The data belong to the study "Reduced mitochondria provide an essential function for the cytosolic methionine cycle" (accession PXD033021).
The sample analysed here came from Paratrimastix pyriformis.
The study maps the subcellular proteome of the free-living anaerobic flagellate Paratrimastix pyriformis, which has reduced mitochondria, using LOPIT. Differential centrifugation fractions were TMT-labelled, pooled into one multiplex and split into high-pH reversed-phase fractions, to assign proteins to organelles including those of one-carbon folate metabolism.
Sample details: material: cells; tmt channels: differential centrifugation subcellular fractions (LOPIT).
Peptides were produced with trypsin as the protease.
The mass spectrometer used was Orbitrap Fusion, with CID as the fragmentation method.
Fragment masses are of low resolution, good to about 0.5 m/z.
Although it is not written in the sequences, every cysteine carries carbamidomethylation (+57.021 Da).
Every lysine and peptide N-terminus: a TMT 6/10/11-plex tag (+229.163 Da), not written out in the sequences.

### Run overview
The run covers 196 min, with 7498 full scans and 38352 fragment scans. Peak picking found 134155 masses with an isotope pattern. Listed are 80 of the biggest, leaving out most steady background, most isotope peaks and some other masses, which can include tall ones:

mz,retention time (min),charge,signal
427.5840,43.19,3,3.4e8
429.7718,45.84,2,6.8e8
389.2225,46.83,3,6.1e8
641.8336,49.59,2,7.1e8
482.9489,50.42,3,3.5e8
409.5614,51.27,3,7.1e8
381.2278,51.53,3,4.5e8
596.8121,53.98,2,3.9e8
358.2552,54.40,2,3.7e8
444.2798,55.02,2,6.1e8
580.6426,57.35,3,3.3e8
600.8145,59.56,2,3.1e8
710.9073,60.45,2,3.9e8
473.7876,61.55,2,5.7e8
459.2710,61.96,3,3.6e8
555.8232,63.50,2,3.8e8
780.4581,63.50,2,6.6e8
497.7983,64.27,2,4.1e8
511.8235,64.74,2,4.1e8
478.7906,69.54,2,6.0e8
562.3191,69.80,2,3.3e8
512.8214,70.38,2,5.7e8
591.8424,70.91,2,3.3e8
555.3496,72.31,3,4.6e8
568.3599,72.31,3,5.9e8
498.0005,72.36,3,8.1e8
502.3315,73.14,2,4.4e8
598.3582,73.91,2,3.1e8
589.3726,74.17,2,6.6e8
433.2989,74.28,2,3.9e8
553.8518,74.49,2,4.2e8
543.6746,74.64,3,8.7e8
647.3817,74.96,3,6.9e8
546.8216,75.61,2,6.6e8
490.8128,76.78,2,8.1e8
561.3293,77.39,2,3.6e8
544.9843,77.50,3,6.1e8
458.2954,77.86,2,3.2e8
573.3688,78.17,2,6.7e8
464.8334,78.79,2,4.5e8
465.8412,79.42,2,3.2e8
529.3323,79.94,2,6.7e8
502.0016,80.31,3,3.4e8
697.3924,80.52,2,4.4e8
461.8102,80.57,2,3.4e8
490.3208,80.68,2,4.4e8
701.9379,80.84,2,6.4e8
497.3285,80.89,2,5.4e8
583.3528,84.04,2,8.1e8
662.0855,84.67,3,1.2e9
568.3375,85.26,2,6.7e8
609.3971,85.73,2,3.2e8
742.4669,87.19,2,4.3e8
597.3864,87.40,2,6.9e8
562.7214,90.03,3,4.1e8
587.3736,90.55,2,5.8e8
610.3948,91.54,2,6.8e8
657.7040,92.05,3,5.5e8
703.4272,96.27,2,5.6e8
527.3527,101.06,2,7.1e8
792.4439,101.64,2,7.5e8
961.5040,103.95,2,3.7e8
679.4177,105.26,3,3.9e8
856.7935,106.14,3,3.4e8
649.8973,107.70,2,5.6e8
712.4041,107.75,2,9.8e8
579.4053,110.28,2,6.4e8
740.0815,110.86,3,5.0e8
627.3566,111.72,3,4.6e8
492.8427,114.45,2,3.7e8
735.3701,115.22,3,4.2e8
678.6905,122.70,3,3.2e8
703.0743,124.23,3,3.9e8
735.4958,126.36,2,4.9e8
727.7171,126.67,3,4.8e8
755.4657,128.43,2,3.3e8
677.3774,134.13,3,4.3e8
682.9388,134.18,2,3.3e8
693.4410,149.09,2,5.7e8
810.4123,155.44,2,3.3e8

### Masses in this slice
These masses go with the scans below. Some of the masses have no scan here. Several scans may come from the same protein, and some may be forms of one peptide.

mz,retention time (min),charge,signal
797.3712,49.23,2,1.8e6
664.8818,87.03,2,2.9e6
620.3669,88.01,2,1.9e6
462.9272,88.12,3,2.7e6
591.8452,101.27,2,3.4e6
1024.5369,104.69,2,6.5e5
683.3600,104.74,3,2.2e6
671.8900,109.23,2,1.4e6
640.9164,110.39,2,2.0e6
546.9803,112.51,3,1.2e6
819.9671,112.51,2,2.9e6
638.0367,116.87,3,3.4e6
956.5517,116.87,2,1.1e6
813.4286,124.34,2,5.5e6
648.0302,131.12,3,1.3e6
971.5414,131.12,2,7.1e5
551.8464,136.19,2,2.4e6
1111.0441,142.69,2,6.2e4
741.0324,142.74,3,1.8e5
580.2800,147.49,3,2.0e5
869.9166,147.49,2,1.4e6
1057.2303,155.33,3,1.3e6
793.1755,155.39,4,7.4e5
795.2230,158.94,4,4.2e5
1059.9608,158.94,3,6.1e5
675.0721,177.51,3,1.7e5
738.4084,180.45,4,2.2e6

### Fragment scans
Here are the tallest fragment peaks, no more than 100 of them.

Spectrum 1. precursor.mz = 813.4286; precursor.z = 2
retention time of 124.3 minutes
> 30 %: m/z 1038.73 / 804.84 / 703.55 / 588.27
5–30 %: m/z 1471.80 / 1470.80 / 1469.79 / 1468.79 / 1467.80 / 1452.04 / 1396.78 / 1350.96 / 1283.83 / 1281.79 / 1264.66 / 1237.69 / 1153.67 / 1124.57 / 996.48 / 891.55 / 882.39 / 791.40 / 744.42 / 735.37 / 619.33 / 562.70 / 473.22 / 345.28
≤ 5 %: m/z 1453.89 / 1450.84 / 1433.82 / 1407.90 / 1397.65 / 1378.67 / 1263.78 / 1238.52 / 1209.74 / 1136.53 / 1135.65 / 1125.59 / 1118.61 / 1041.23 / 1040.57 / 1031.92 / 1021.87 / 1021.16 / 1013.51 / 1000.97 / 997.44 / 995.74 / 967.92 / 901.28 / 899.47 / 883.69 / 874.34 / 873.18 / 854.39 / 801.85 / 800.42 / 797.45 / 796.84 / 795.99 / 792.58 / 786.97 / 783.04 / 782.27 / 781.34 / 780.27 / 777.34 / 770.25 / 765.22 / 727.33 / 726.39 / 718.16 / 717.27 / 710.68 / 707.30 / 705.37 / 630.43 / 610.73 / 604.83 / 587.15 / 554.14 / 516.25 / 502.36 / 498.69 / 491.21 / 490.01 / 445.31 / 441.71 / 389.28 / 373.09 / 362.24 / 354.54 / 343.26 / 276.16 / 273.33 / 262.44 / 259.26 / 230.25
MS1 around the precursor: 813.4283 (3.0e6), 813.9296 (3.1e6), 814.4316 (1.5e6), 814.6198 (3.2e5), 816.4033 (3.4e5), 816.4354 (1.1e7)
Shortlist: {"DQDFFNQLITR": "99%"}
From: Glutaminase A (PAPYR_4130, A0ABQ8UPV1)
Ions assigned: {"b1": 345.28, "y3": 389.28, "a2": 445.31, "b2": 473.22, "y4": 502.36, "b3": 588.27, "y5": 630.43, "a4": 707.30, "y6-H2O": 726.39, "y6-NH3": 727.33, "b4": 735.37, "y6": 744.42, "p-H2O++": 804.84, "a5": 854.39, "b5": 882.39, "y7": 891.55, "b6": 996.48, "b6 13C": 997.44, "y8": 1038.73, "b7": 1124.57, "b7 13C": 1125.59, "y9-H2O": 1135.65, "y9": 1153.67, "b8": 1237.69, "b8 13C": 1238.52, "y10-NH3": 1264.66, "y10": 1281.79, "b9": 1350.96, "b10-H2O": 1433.82}

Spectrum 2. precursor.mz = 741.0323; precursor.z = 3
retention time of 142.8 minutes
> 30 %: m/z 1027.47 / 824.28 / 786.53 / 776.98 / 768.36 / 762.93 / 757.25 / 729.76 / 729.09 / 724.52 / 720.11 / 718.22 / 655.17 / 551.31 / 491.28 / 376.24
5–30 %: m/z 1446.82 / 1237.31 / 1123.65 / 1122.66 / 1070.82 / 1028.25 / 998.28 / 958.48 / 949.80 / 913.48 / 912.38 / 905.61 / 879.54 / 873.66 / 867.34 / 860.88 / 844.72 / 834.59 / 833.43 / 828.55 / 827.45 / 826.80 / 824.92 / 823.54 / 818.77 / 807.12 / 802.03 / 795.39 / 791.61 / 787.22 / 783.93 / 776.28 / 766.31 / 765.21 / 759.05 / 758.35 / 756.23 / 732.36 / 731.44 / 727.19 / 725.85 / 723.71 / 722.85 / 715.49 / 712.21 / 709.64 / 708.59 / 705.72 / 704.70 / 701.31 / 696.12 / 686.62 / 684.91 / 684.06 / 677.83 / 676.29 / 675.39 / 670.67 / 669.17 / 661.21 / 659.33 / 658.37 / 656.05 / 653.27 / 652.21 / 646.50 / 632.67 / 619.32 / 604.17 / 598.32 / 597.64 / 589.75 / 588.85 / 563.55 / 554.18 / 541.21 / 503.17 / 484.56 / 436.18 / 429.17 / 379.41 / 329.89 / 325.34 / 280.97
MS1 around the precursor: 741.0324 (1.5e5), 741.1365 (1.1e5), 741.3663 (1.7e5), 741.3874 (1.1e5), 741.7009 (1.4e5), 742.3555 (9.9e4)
Shortlist: {"ECFVFDPETVLTQQAAH": "99%"}
From: HECT E3 ubiquitin ligase (PAPYR_1323, A0ABQ8UTH5)
Ions assigned: {"a2": 491.28, "y5": 554.18, "y11++": 597.64, "y6": 655.17, "y6 13C": 656.05, "b9++": 677.83, "b10-H2O++": 718.22, "b10++": 727.19, "y13++": 729.09, "b4": 765.21, "b4 13C": 766.31, "y7": 768.36, "b11++": 783.93, "b12++": 834.59, "y8": 867.34, "b5": 912.38, "b5 13C": 913.48, "b6": 1027.47}

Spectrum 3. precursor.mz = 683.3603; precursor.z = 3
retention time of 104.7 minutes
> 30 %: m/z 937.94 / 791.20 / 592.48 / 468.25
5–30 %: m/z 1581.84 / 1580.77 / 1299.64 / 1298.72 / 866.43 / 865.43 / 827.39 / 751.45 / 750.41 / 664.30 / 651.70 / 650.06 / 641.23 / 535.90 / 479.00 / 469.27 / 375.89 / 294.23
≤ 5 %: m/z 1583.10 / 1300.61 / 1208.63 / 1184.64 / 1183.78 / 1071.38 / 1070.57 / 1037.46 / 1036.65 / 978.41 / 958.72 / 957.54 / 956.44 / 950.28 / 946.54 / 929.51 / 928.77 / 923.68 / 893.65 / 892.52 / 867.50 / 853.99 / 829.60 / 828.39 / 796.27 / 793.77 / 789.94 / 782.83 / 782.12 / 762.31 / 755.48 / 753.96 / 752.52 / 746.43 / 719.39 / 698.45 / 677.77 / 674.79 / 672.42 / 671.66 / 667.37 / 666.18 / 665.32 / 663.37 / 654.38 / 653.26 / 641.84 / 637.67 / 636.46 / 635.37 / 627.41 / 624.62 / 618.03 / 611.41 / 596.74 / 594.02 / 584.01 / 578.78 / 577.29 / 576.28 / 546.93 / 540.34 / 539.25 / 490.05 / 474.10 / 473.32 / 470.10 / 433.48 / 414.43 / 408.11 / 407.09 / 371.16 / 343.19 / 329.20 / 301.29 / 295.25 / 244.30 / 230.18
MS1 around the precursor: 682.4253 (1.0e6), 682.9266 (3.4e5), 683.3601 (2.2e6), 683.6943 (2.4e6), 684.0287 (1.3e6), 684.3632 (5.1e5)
Shortlist: {"AYTVYENLDPNAPPVR": "99%"}
From: HECT E3 ubiquitin ligase (PAPYR_1323, A0ABQ8UTH5)
Ions assigned: {"y7++": 375.89, "y8++": 433.48, "y4": 468.25, "y4 13C": 469.27, "b7++": 535.90, "y5": 539.25, "y10++": 546.93, "b8++": 592.48, "y6-H2O": 635.37, "y6-H2O 13C": 636.46, "b9-H2O++ or b9-NH3++": 641.23, "b9++": 650.06, "y6": 653.26, "b4": 664.30, "b4 13C": 665.32, "y7": 750.41, "y7 13C": 751.45, "b12++": 791.20, "b5": 827.39, "b5 13C": 828.39, "y8": 865.43, "y8 13C": 866.43, "b15++": 937.94, "b6": 956.44, "b6 13C": 957.54, "b7": 1070.57, "b9": 1298.72, "b12": 1580.77}

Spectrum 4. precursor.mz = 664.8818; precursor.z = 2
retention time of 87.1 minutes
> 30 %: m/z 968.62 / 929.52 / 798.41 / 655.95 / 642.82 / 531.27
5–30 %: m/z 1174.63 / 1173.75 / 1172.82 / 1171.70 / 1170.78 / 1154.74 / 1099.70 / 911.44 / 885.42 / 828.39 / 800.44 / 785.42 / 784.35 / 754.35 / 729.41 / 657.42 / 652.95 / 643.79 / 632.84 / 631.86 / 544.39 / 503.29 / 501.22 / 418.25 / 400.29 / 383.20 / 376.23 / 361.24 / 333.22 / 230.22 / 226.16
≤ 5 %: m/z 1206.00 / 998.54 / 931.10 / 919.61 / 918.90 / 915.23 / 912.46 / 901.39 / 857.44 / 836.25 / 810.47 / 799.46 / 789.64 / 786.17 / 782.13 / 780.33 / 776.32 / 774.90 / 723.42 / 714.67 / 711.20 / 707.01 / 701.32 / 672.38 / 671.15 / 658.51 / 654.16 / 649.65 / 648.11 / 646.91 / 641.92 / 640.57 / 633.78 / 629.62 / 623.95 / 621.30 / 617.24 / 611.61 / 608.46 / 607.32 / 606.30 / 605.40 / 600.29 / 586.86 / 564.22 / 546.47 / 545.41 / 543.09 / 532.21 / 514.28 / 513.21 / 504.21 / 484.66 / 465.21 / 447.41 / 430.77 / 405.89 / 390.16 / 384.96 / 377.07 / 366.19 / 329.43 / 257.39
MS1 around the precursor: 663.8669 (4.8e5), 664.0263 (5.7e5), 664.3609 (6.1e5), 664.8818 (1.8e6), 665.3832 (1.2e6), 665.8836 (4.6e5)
Shortlist: {"MGLPTVTPQR": "99%"}
From: Protein ZIP4 homolog (PAPYR_5600, A0ABQ8ULQ6)
Ions assigned: {"a1": 333.22, "b1": 361.24, "y3-NH3": 383.20, "a2": 390.16, "y3 or b2-H2O": 400.29, "b2": 418.25, "y4": 501.22, "a3": 503.29, "b3-H2O": 513.21, "b3": 531.27, "b3 13C": 532.21, "p-H2O++": 655.95, "b5": 729.41, "y7": 798.41, "y7 13C": 799.46, "b6-H2O": 810.47, "b6": 828.39, "y8": 911.44, "y8 13C": 912.46, "b7": 929.52, "y9": 968.62, "b9": 1154.74}

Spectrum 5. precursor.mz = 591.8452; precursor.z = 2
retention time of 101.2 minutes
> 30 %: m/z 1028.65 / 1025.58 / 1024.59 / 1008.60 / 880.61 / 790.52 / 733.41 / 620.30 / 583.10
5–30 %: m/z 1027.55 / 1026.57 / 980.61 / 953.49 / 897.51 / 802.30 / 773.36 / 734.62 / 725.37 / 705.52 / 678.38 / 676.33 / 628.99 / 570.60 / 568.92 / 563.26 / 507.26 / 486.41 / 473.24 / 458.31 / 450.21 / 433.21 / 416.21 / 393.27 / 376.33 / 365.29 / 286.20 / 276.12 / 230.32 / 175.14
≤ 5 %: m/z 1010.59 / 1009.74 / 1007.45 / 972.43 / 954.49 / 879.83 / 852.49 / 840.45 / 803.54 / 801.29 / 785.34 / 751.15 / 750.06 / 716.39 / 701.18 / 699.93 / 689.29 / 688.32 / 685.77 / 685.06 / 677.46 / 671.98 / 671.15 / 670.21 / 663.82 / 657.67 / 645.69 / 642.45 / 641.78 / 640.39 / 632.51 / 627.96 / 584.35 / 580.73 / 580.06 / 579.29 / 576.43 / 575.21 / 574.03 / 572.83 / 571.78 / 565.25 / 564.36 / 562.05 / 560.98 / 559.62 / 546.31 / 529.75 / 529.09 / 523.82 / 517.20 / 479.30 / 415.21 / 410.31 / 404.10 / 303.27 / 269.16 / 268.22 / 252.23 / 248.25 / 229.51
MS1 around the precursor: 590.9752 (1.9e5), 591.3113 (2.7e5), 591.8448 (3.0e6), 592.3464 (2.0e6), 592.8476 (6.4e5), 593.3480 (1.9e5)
Shortlist: {"YNLLFQR": "99%"}
From: Glutaminase A (PAPYR_4130, A0ABQ8UPV1)
Ions assigned: {"y1": 175.14, "y2-NH3": 286.20, "y2": 303.27, "a1": 365.29, "b1": 393.27, "y3-NH3": 433.21, "y3": 450.21, "a2": 479.30, "b2": 507.26, "y4-NH3": 546.31, "y4": 563.26, "y4 13C": 564.36, "p-H2O++": 583.10, "b3": 620.30, "y5": 676.33, "y5 13C": 677.46, "b4-NH3": 716.39, "b4": 733.41, "y6": 790.52, "b5": 880.61, "b6": 1008.60, "b6 13C": 1009.74}

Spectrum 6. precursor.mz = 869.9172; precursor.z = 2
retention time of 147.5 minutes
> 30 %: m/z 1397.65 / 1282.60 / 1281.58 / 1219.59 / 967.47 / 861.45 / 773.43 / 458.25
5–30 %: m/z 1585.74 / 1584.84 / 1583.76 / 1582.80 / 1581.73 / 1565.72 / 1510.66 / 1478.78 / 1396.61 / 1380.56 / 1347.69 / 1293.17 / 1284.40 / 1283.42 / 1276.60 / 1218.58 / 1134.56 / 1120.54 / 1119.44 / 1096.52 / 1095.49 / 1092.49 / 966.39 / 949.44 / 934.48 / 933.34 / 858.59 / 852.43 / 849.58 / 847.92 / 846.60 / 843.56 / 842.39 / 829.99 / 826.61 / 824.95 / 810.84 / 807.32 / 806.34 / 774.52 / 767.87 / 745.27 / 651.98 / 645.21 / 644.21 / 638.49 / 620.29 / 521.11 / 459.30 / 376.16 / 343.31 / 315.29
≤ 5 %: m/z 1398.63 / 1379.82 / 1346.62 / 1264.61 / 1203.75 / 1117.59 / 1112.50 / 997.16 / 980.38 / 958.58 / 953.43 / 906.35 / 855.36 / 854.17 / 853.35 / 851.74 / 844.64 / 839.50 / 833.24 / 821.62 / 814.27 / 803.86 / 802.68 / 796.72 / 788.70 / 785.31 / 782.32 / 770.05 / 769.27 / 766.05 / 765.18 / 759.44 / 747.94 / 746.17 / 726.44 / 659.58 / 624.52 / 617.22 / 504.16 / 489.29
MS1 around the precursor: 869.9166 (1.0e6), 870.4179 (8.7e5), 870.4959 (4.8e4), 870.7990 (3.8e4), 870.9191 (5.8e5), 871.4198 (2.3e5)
Shortlist: {"LDWECWVGAMSR": "99%"}
From: Glutaminase A (PAPYR_4130, A0ABQ8UPV1)
Ions assigned: {"a1": 315.29, "b1": 343.31, "y3-NH3": 376.16, "b2": 458.25, "b2 13C": 459.30, "y5-NH3": 504.16, "y5": 521.11, "y6": 620.29, "b3": 644.21, "a4": 745.27, "b4": 773.43, "y7": 806.34, "y7 13C": 807.32, "b5": 933.34, "y8-NH3": 949.44, "y8": 966.39, "y9": 1095.49, "b6": 1119.44, "b7": 1218.58, "y10": 1281.58, "b9": 1346.62, "y11": 1396.61}

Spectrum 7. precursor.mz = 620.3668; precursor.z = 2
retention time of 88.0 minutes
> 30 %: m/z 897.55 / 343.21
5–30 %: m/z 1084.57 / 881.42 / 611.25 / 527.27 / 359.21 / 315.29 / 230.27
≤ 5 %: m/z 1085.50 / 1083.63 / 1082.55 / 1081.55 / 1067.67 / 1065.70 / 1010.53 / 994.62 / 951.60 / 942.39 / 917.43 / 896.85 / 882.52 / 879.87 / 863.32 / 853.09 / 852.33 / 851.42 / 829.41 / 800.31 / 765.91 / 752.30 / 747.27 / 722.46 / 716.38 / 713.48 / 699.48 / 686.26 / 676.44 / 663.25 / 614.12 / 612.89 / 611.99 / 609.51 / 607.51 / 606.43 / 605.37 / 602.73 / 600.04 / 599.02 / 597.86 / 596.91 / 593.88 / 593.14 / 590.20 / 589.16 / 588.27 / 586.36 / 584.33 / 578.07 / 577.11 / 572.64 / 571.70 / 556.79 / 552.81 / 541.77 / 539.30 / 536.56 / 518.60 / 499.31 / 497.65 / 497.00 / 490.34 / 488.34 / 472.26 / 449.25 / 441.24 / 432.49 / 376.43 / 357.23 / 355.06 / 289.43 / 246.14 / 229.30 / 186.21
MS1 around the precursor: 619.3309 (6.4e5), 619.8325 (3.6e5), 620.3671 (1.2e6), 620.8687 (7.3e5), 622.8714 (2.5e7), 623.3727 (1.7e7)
Shortlist: {"LPSPQELAR": "95%"}
From: HECT E3 ubiquitin ligase (PAPYR_1323, A0ABQ8UTH5)
Ions assigned: {"a1": 315.29, "b1": 343.21, "y3": 359.21, "b3": 527.27, "y6": 713.48, "b5": 752.30, "b6": 881.42, "b6 13C": 882.52, "y8": 897.55, "b7": 994.62, "b8": 1065.70}

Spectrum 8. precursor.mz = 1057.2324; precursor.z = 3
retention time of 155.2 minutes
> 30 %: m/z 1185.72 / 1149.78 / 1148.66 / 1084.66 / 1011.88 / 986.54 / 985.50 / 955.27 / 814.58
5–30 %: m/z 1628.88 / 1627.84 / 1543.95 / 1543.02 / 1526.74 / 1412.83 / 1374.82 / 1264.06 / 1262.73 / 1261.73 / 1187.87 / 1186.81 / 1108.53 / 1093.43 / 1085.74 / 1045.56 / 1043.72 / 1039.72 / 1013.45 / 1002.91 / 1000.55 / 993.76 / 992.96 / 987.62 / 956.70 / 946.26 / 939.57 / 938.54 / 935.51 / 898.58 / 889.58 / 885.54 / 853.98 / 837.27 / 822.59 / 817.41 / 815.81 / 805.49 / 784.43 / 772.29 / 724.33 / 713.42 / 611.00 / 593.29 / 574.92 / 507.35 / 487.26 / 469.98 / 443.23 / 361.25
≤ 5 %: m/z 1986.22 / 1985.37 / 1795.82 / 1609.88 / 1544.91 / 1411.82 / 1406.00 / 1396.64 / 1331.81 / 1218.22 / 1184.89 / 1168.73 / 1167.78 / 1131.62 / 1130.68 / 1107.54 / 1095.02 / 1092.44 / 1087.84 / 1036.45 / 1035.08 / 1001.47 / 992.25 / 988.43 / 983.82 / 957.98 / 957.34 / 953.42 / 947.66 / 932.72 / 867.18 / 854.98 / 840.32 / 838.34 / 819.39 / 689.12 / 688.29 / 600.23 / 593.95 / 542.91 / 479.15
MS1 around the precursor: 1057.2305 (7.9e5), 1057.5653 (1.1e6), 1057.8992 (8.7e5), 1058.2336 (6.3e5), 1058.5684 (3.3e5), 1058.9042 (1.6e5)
Shortlist: {"AADLLATAGATPEDTPALIYPAQNTIWR": "99%"}
From: HECT E3 ubiquitin ligase (PAPYR_1323, A0ABQ8UTH5)
Ions assigned: {"y2": 361.25, "b3": 487.26, "y9++": 574.92, "b5": 713.42, "y13++": 772.29, "b6": 784.43, "b15-H2O++": 805.49, "b15++": 814.58, "y6": 817.41, "y14++": 822.59, "b16-H2O++": 853.98, "b7": 885.54, "b17-H2O++": 889.58, "b17++": 898.58, "y16-H2O++": 935.51, "b8-H2O": 938.54, "b8-H2O 13C": 939.57, "b18-H2O++": 946.26, "b18++": 955.27, "b8": 956.70, "y8": 985.50, "y8 13C": 986.54, "y17++": 992.96, "b19++": 1011.88, "y18++": 1043.72, "b10": 1084.66, "b10 13C": 1085.74, "b20++": 1093.43, "y20++": 1107.54, "y9-H2O": 1130.68, "y9": 1148.66, "y9 13C": 1149.78, "b11-H2O": 1167.78, "b11-H2O 13C": 1168.73, "b11": 1185.72, "b11 13C": 1186.81, "y10": 1261.73, "y10 13C": 1262.73, "y11": 1374.82, "b13": 1411.82, "b14": 1526.74, "y13": 1543.02, "y13 13C": 1543.95, "b15-H2O": 1609.88, "b15": 1627.84, "b15 13C": 1628.88}

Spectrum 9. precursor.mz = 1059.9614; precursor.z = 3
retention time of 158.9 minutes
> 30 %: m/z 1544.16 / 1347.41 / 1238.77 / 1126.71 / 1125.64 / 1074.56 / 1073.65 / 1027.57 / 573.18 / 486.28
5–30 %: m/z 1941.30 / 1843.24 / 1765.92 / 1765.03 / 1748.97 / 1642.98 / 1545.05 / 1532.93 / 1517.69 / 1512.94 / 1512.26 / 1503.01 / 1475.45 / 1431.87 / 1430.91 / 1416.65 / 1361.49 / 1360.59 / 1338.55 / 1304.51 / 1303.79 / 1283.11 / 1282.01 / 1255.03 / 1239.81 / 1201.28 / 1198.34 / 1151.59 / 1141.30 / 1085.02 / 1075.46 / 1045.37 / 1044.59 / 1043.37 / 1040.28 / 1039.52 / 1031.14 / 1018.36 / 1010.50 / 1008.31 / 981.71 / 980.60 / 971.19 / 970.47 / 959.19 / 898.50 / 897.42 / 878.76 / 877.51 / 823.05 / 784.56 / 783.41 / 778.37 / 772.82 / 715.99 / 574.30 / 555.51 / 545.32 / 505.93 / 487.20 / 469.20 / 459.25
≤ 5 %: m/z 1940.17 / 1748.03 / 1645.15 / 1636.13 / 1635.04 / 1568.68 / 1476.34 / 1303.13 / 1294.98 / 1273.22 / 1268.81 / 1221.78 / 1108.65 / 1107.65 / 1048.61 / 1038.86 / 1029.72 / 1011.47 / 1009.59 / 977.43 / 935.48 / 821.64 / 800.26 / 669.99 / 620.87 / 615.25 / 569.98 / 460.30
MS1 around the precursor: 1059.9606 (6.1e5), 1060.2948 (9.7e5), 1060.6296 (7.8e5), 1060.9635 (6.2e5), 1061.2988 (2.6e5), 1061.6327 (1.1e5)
Shortlist: {"TQNPLNLDLPSLVLKPVVYEPLTR": "99%"}
From: HECT E3 ubiquitin ligase (PAPYR_1323, A0ABQ8UTH5)
Ions assigned: {"b2": 459.25, "y4": 486.28, "y4 13C": 487.20, "a3": 545.32, "b3": 573.18, "b3 13C": 574.30, "y10++": 715.99, "y11++": 772.82, "y6": 778.37, "b5": 783.41, "y7": 877.51, "y13++": 878.76, "b6": 897.42, "b6 13C": 898.50, "y15++": 970.47, "b7": 1010.50, "b7 13C": 1011.47, "y16++": 1027.57, "b15-H2O++ or b15-NH3++": 1044.59, "y9": 1073.65, "y9 13C": 1074.56, "y17++": 1085.02, "b8-H2O": 1107.65, "b8-NH3": 1108.65, "b8": 1125.64, "b8 13C": 1126.71, "y18++": 1141.30, "b17++": 1151.59, "y19++": 1198.34, "b9-NH3": 1221.78, "b9": 1238.77, "b9 13C": 1239.81, "y20++": 1255.03, "y22++": 1360.59, "y10": 1430.91, "y10 13C": 1431.87, "y11": 1544.16, "y11 13C": 1545.05, "b13": 1635.04, "b13 13C": 1636.13, "y12": 1642.98, "b14": 1748.03, "y14": 1843.24, "y15": 1940.17}

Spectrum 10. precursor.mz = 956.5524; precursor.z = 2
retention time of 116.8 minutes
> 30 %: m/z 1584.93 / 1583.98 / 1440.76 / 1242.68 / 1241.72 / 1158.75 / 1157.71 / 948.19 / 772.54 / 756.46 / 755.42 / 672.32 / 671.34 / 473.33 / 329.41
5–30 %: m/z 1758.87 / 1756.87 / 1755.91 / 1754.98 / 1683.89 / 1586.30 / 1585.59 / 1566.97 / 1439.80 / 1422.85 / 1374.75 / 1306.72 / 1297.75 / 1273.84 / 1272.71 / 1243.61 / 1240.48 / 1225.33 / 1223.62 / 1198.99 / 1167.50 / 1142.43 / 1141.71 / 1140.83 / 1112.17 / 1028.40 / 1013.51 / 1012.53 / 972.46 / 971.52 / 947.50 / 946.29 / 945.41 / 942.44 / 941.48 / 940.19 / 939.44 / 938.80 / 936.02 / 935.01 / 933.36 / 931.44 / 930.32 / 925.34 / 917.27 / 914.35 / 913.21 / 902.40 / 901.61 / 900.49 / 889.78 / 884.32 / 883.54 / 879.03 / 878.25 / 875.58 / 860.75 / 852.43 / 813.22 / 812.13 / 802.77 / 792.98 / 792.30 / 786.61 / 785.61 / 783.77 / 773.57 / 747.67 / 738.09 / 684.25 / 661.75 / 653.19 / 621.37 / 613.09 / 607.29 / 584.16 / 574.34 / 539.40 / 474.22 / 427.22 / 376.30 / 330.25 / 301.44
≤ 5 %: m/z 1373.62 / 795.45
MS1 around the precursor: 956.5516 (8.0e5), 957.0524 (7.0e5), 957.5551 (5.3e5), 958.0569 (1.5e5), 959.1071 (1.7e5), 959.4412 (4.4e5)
Shortlist: {"VPLTDWAQTPTPK": "99%"}
From: Glutaminase A (PAPYR_4130, A0ABQ8UPV1)
Ions assigned: {"a1": 301.44, "b1": 329.41, "y1": 376.30, "y2": 473.33, "y2 13C": 474.22, "b3": 539.40, "y3": 574.34, "y4": 671.34, "b5": 755.42, "y5": 772.54, "y5 13C": 773.57, "y6-NH3": 883.54, "y6": 900.49, "y6 13C": 901.61, "b6": 941.48, "p-H2O++": 947.50, "y7": 971.52, "b7": 1012.53, "b7 13C": 1013.51, "b8": 1140.83, "b8 13C": 1141.71, "y8": 1157.71, "b9-H2O": 1223.62, "b9": 1241.72, "b9 13C": 1242.68, "y9": 1272.71, "y10": 1373.62, "b11-NH3": 1422.85, "b11": 1439.80, "y12-NH3": 1566.97, "y12": 1583.98}

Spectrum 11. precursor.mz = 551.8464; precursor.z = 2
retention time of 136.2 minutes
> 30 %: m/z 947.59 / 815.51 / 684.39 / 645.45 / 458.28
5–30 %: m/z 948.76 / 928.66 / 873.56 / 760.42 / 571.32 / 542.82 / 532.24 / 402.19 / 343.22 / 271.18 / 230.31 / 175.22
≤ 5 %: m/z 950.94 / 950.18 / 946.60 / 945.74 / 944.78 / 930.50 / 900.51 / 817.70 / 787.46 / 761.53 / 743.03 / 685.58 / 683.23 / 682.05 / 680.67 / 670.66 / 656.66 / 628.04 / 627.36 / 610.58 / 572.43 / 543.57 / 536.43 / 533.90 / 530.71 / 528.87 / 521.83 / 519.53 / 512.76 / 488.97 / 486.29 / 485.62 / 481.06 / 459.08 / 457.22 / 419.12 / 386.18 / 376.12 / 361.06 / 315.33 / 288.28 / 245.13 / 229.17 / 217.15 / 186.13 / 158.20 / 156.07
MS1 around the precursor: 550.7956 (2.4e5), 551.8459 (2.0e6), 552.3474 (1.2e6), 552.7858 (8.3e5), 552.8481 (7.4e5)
Shortlist: {"LDLLMLR": "99%"}
From: HECT E3 ubiquitin ligase (PAPYR_1323, A0ABQ8UTH5)
Ions assigned: {"y1": 175.22, "y2-NH3": 271.18, "y2": 288.28, "a1": 315.33, "b1": 343.22, "y3-NH3": 402.19, "y3": 419.12, "b2": 458.28, "b2 13C": 459.08, "y4": 532.24, "p-H2O++": 542.82, "b3": 571.32, "b3 13C": 572.43, "y5": 645.45, "b4": 684.39, "b4 13C": 685.58, "y6": 760.42, "y6 13C": 761.53, "a5": 787.46, "b5": 815.51, "a6": 900.51, "b6": 928.66}

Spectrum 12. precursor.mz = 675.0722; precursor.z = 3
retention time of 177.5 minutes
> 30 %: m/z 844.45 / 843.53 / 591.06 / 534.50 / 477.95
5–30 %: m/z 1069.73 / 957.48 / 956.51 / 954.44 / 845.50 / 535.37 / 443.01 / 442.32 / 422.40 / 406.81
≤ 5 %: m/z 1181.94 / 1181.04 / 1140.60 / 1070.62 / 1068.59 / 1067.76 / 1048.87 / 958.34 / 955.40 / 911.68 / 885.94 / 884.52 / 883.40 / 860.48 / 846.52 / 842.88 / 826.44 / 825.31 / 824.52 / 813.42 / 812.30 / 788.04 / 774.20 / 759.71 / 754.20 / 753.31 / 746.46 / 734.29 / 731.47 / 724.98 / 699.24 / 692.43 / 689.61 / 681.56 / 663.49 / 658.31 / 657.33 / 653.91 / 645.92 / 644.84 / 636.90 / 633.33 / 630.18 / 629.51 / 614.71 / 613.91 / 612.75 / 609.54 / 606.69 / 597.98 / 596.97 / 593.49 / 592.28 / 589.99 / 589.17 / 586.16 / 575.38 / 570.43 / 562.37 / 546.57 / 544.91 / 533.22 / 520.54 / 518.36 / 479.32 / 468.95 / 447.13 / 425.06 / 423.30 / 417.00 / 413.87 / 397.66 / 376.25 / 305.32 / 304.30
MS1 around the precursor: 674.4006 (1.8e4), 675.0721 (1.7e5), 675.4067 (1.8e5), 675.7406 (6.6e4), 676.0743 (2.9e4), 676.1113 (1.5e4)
Shortlist: {"VQELLAAIIPTVEIER": "99%"}
From: Stress protein (PAPYR_864, A0ABQ8UZP3)
Ions assigned: {"y7++": 422.40, "b6++": 442.32, "b7++": 477.95, "b8++": 534.50, "b3": 586.16, "b9++": 591.06, "b4": 699.24, "y6": 746.46, "y7": 843.53, "y7 13C": 844.45, "b6": 883.40, "b6 13C": 884.52, "b7": 954.44, "b7 13C": 955.40, "y8": 956.51, "y8 13C": 957.48, "b8": 1067.76, "y9": 1069.73, "y9 13C": 1070.62}

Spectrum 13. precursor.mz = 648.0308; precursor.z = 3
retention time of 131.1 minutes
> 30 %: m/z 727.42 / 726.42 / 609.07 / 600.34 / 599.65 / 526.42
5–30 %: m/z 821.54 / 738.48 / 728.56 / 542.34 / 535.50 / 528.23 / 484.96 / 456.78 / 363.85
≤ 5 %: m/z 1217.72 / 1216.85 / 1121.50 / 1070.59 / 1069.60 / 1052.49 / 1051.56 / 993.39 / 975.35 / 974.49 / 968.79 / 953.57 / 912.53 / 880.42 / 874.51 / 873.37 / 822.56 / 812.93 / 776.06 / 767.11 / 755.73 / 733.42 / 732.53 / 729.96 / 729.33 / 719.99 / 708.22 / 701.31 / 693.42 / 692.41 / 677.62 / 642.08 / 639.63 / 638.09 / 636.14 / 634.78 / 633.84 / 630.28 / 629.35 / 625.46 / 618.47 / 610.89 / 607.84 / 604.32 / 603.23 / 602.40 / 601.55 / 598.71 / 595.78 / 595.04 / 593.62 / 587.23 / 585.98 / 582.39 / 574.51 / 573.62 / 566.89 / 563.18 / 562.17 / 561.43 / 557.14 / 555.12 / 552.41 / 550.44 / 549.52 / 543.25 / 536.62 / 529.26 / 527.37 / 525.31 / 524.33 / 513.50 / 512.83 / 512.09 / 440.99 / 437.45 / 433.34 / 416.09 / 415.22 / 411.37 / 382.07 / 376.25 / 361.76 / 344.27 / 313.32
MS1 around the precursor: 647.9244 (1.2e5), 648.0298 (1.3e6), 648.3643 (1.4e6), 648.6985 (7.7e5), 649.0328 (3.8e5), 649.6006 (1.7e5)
Shortlist: {"NALPPVFTFPSPGAAAR": "99%"}
From: HECT E3 ubiquitin ligase (PAPYR_1323, A0ABQ8UTH5)
Ions assigned: {"y8++": 363.85, "y9++": 437.45, "y6-H2O": 524.33, "b8-H2O++": 526.42, "b3": 528.23, "b3 13C": 529.26, "b8++": 535.50, "y6": 542.34, "y6 13C": 543.25, "y11++": 561.43, "b9-H2O++": 600.34, "b9++": 609.07, "b4": 625.46, "y7": 629.35, "y8": 726.42, "y8 13C": 727.42, "b6": 821.54, "b6 13C": 822.56, "b8": 1069.60, "b8 13C": 1070.59}

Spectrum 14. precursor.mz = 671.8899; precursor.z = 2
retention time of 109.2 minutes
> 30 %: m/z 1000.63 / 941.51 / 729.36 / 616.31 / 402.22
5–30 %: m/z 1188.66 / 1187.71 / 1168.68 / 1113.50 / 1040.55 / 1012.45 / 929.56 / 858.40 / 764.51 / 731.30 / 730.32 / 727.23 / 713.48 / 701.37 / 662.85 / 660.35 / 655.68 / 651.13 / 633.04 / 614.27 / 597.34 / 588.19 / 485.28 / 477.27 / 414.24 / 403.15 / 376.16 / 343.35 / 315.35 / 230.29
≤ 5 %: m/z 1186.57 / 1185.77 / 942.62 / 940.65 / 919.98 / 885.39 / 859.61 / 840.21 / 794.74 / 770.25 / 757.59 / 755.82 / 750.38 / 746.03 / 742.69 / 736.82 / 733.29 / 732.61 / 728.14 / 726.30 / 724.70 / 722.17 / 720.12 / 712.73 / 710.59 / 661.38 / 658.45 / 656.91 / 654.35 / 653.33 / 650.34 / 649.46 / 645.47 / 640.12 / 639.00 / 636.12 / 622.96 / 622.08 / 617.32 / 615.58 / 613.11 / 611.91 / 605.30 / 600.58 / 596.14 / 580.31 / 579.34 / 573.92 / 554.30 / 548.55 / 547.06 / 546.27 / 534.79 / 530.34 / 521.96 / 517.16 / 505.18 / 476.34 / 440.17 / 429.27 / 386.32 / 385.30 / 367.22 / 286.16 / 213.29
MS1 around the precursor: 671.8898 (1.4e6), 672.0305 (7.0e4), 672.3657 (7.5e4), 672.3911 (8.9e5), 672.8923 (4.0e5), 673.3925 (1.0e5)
Shortlist: {"LAAMLPDVQR": "99%"}
From: HECT E3 ubiquitin ligase (PAPYR_1323, A0ABQ8UTH5)
Ions assigned: {"a1": 315.35, "b1": 343.35, "y3": 402.22, "y3 13C": 403.15, "b2": 414.24, "b3": 485.28, "y4": 517.16, "y5-NH3": 597.34, "y5": 614.27, "b4": 616.31, "b4 13C": 617.32, "p-H2O++": 662.85, "y6": 727.23, "y6 13C": 728.14, "b5": 729.36, "b5 13C": 730.32, "y7": 858.40, "y8": 929.56, "b7": 941.51, "b7 13C": 942.62, "y9": 1000.63, "b8": 1040.55, "b9": 1168.68}

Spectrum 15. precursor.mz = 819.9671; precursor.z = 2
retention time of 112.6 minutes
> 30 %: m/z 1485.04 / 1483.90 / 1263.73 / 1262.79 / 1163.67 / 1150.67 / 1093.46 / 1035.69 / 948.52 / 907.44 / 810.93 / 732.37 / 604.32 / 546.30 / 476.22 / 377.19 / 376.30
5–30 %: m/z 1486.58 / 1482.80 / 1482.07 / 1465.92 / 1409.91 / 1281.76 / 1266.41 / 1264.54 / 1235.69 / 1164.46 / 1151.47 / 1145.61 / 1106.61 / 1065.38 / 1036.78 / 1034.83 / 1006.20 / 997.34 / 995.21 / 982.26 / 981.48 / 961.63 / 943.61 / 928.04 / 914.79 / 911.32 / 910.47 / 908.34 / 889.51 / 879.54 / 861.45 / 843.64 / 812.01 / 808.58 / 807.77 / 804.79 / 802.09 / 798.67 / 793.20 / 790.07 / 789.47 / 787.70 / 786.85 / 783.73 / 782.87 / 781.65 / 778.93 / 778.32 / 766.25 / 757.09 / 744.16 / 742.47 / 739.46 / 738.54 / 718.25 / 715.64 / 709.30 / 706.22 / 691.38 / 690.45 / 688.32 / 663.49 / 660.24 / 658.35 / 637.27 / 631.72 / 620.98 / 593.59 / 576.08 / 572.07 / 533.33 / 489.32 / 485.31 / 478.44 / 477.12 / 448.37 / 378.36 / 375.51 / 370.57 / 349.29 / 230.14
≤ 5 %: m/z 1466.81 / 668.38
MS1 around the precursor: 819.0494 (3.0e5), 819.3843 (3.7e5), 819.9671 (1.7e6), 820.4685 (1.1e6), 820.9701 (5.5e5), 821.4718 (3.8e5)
Shortlist: {"FVGASSEWGIK": "99%"}
From: HECT E3 ubiquitin ligase (PAPYR_1323, A0ABQ8UTH5)
Ions assigned: {"a1": 349.29, "y1": 376.30, "a2": 448.37, "b2": 476.22, "y2": 489.32, "b3": 533.33, "y3": 546.30, "b4": 604.32, "b5": 691.38, "y4": 732.37, "b6": 778.32, "p-H2O++": 810.93, "y5": 861.45, "b7-H2O": 889.51, "b7": 907.44, "b7 13C": 908.34, "y6": 948.52, "y7": 1035.69, "y7 13C": 1036.78, "b8": 1093.46, "y8": 1106.61, "y9-H2O": 1145.61, "b9": 1150.67, "b9 13C": 1151.47, "y9": 1163.67, "y10": 1262.79, "b10": 1263.73, "b10 13C": 1264.54}

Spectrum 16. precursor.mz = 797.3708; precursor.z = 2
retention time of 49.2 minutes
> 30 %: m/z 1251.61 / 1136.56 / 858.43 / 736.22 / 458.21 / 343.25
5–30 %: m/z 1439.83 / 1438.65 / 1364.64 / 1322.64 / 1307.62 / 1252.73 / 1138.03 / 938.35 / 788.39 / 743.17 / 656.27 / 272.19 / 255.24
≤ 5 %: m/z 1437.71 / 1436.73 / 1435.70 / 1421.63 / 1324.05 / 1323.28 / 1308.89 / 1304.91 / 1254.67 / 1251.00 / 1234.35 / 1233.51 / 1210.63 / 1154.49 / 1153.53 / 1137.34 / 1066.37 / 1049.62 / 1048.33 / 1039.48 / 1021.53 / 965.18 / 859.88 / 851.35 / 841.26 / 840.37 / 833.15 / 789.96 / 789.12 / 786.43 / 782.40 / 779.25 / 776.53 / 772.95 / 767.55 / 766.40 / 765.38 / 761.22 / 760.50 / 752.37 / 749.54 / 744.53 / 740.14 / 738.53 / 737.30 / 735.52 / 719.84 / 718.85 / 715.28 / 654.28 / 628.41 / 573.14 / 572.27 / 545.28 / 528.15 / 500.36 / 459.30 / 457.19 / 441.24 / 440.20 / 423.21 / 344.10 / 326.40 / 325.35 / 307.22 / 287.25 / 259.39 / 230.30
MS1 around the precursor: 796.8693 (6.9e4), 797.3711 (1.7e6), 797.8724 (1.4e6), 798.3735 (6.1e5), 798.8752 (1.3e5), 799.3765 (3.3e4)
Shortlist: {"GPGSQSDYDDAPR": "99%"}
From: Protein ZIP4 homolog (PAPYR_5600, A0ABQ8ULQ6)
Ions assigned: {"y2-NH3": 255.24, "y2": 272.19, "b1": 287.25, "y3": 343.25, "y4": 458.21, "y4 13C": 459.30, "b4": 528.15, "y12++": 654.28, "b5": 656.27, "y6": 736.22, "y6 13C": 737.30, "p-H2O++": 788.39, "b7-H2O": 840.37, "b7-H2O 13C": 841.26, "y7": 851.35, "b7": 858.43, "y8": 938.35, "b8": 1021.53, "b9": 1136.56, "y10": 1153.53, "y10 13C": 1154.49, "b10-H2O": 1233.51, "b10-H2O 13C": 1234.35, "b10": 1251.61, "b10 13C": 1252.73, "y12": 1307.62, "b11": 1322.64}

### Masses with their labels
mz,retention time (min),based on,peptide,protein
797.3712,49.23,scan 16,GPGSQSDYDDAPR,Protein ZIP4 homolog (A0ABQ8ULQ6)
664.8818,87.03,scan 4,MGLPTVTPQR,Protein ZIP4 homolog (A0ABQ8ULQ6)
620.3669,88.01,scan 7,LPSPQELAR,HECT E3 ubiquitin ligase (A0ABQ8UTH5)
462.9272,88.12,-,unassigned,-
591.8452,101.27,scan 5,YNLLFQR,Glutaminase A (A0ABQ8UPV1)
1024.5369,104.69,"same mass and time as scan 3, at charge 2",AYTVYENLDPNAPPVR,HECT E3 ubiquitin ligase (A0ABQ8UTH5)
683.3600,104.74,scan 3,AYTVYENLDPNAPPVR,HECT E3 ubiquitin ligase (A0ABQ8UTH5)
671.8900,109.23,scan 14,LAAMLPDVQR,HECT E3 ubiquitin ligase (A0ABQ8UTH5)
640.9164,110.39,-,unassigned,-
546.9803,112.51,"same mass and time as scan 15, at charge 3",FVGASSEWGIK,HECT E3 ubiquitin ligase (A0ABQ8UTH5)
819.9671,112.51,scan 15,FVGASSEWGIK,HECT E3 ubiquitin ligase (A0ABQ8UTH5)
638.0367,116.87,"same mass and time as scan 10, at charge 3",VPLTDWAQTPTPK,Glutaminase A (A0ABQ8UPV1)
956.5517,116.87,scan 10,VPLTDWAQTPTPK,Glutaminase A (A0ABQ8UPV1)
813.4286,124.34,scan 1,DQDFFNQLITR,Glutaminase A (A0ABQ8UPV1)
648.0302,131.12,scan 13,NALPPVFTFPSPGAAAR,HECT E3 ubiquitin ligase (A0ABQ8UTH5)
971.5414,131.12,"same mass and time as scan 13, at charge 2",NALPPVFTFPSPGAAAR,HECT E3 ubiquitin ligase (A0ABQ8UTH5)
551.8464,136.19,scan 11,LDLLMLR,HECT E3 ubiquitin ligase (A0ABQ8UTH5)
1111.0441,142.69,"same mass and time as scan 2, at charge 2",ECFVFDPETVLTQQAAH,HECT E3 ubiquitin ligase (A0ABQ8UTH5)
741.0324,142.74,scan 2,ECFVFDPETVLTQQAAH,HECT E3 ubiquitin ligase (A0ABQ8UTH5)
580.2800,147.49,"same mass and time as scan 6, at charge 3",LDWECWVGAMSR,Glutaminase A (A0ABQ8UPV1)
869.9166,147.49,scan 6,LDWECWVGAMSR,Glutaminase A (A0ABQ8UPV1)
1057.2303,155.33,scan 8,AADLLATAGATPEDTPALIYPAQNTIWR,HECT E3 ubiquitin ligase (A0ABQ8UTH5)
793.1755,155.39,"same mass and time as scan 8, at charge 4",AADLLATAGATPEDTPALIYPAQNTIWR,HECT E3 ubiquitin ligase (A0ABQ8UTH5)
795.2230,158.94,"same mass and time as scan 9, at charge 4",TQNPLNLDLPSLVLKPVVYEPLTR,HECT E3 ubiquitin ligase (A0ABQ8UTH5)
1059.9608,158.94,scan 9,TQNPLNLDLPSLVLKPVVYEPLTR,HECT E3 ubiquitin ligase (A0ABQ8UTH5)
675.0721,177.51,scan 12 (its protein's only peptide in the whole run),VQELLAAIIPTVEIER,Stress protein (A0ABQ8UZP3) (rests on one peptide)
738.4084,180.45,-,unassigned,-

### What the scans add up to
- Scans 1, 5, 6 and 10: 4 peptides of Glutaminase A (PAPYR_4130, A0ABQ8UPV1). These scans cover residues 568-574, 614-636 and 648-660 of its 687 residues.
- Scans 2, 3, 7, 8, 9, 11, 13, 14 and 15: 9 peptides of HECT E3 ubiquitin ligase (PAPYR_1323, A0ABQ8UTH5). These scans cover residues 2938-2965, 3549-3565, 3751-3757, 3874-3884, 4205-4214, 4505-4521, 4549-4572, 4705-4720 and 4747-4755 of its 5162 residues.
- Scans 4 and 16: 2 peptides of Protein ZIP4 homolog (PAPYR_5600, A0ABQ8ULQ6). These scans cover residues 1762-1771 and 1837-1849 of its 1990 residues.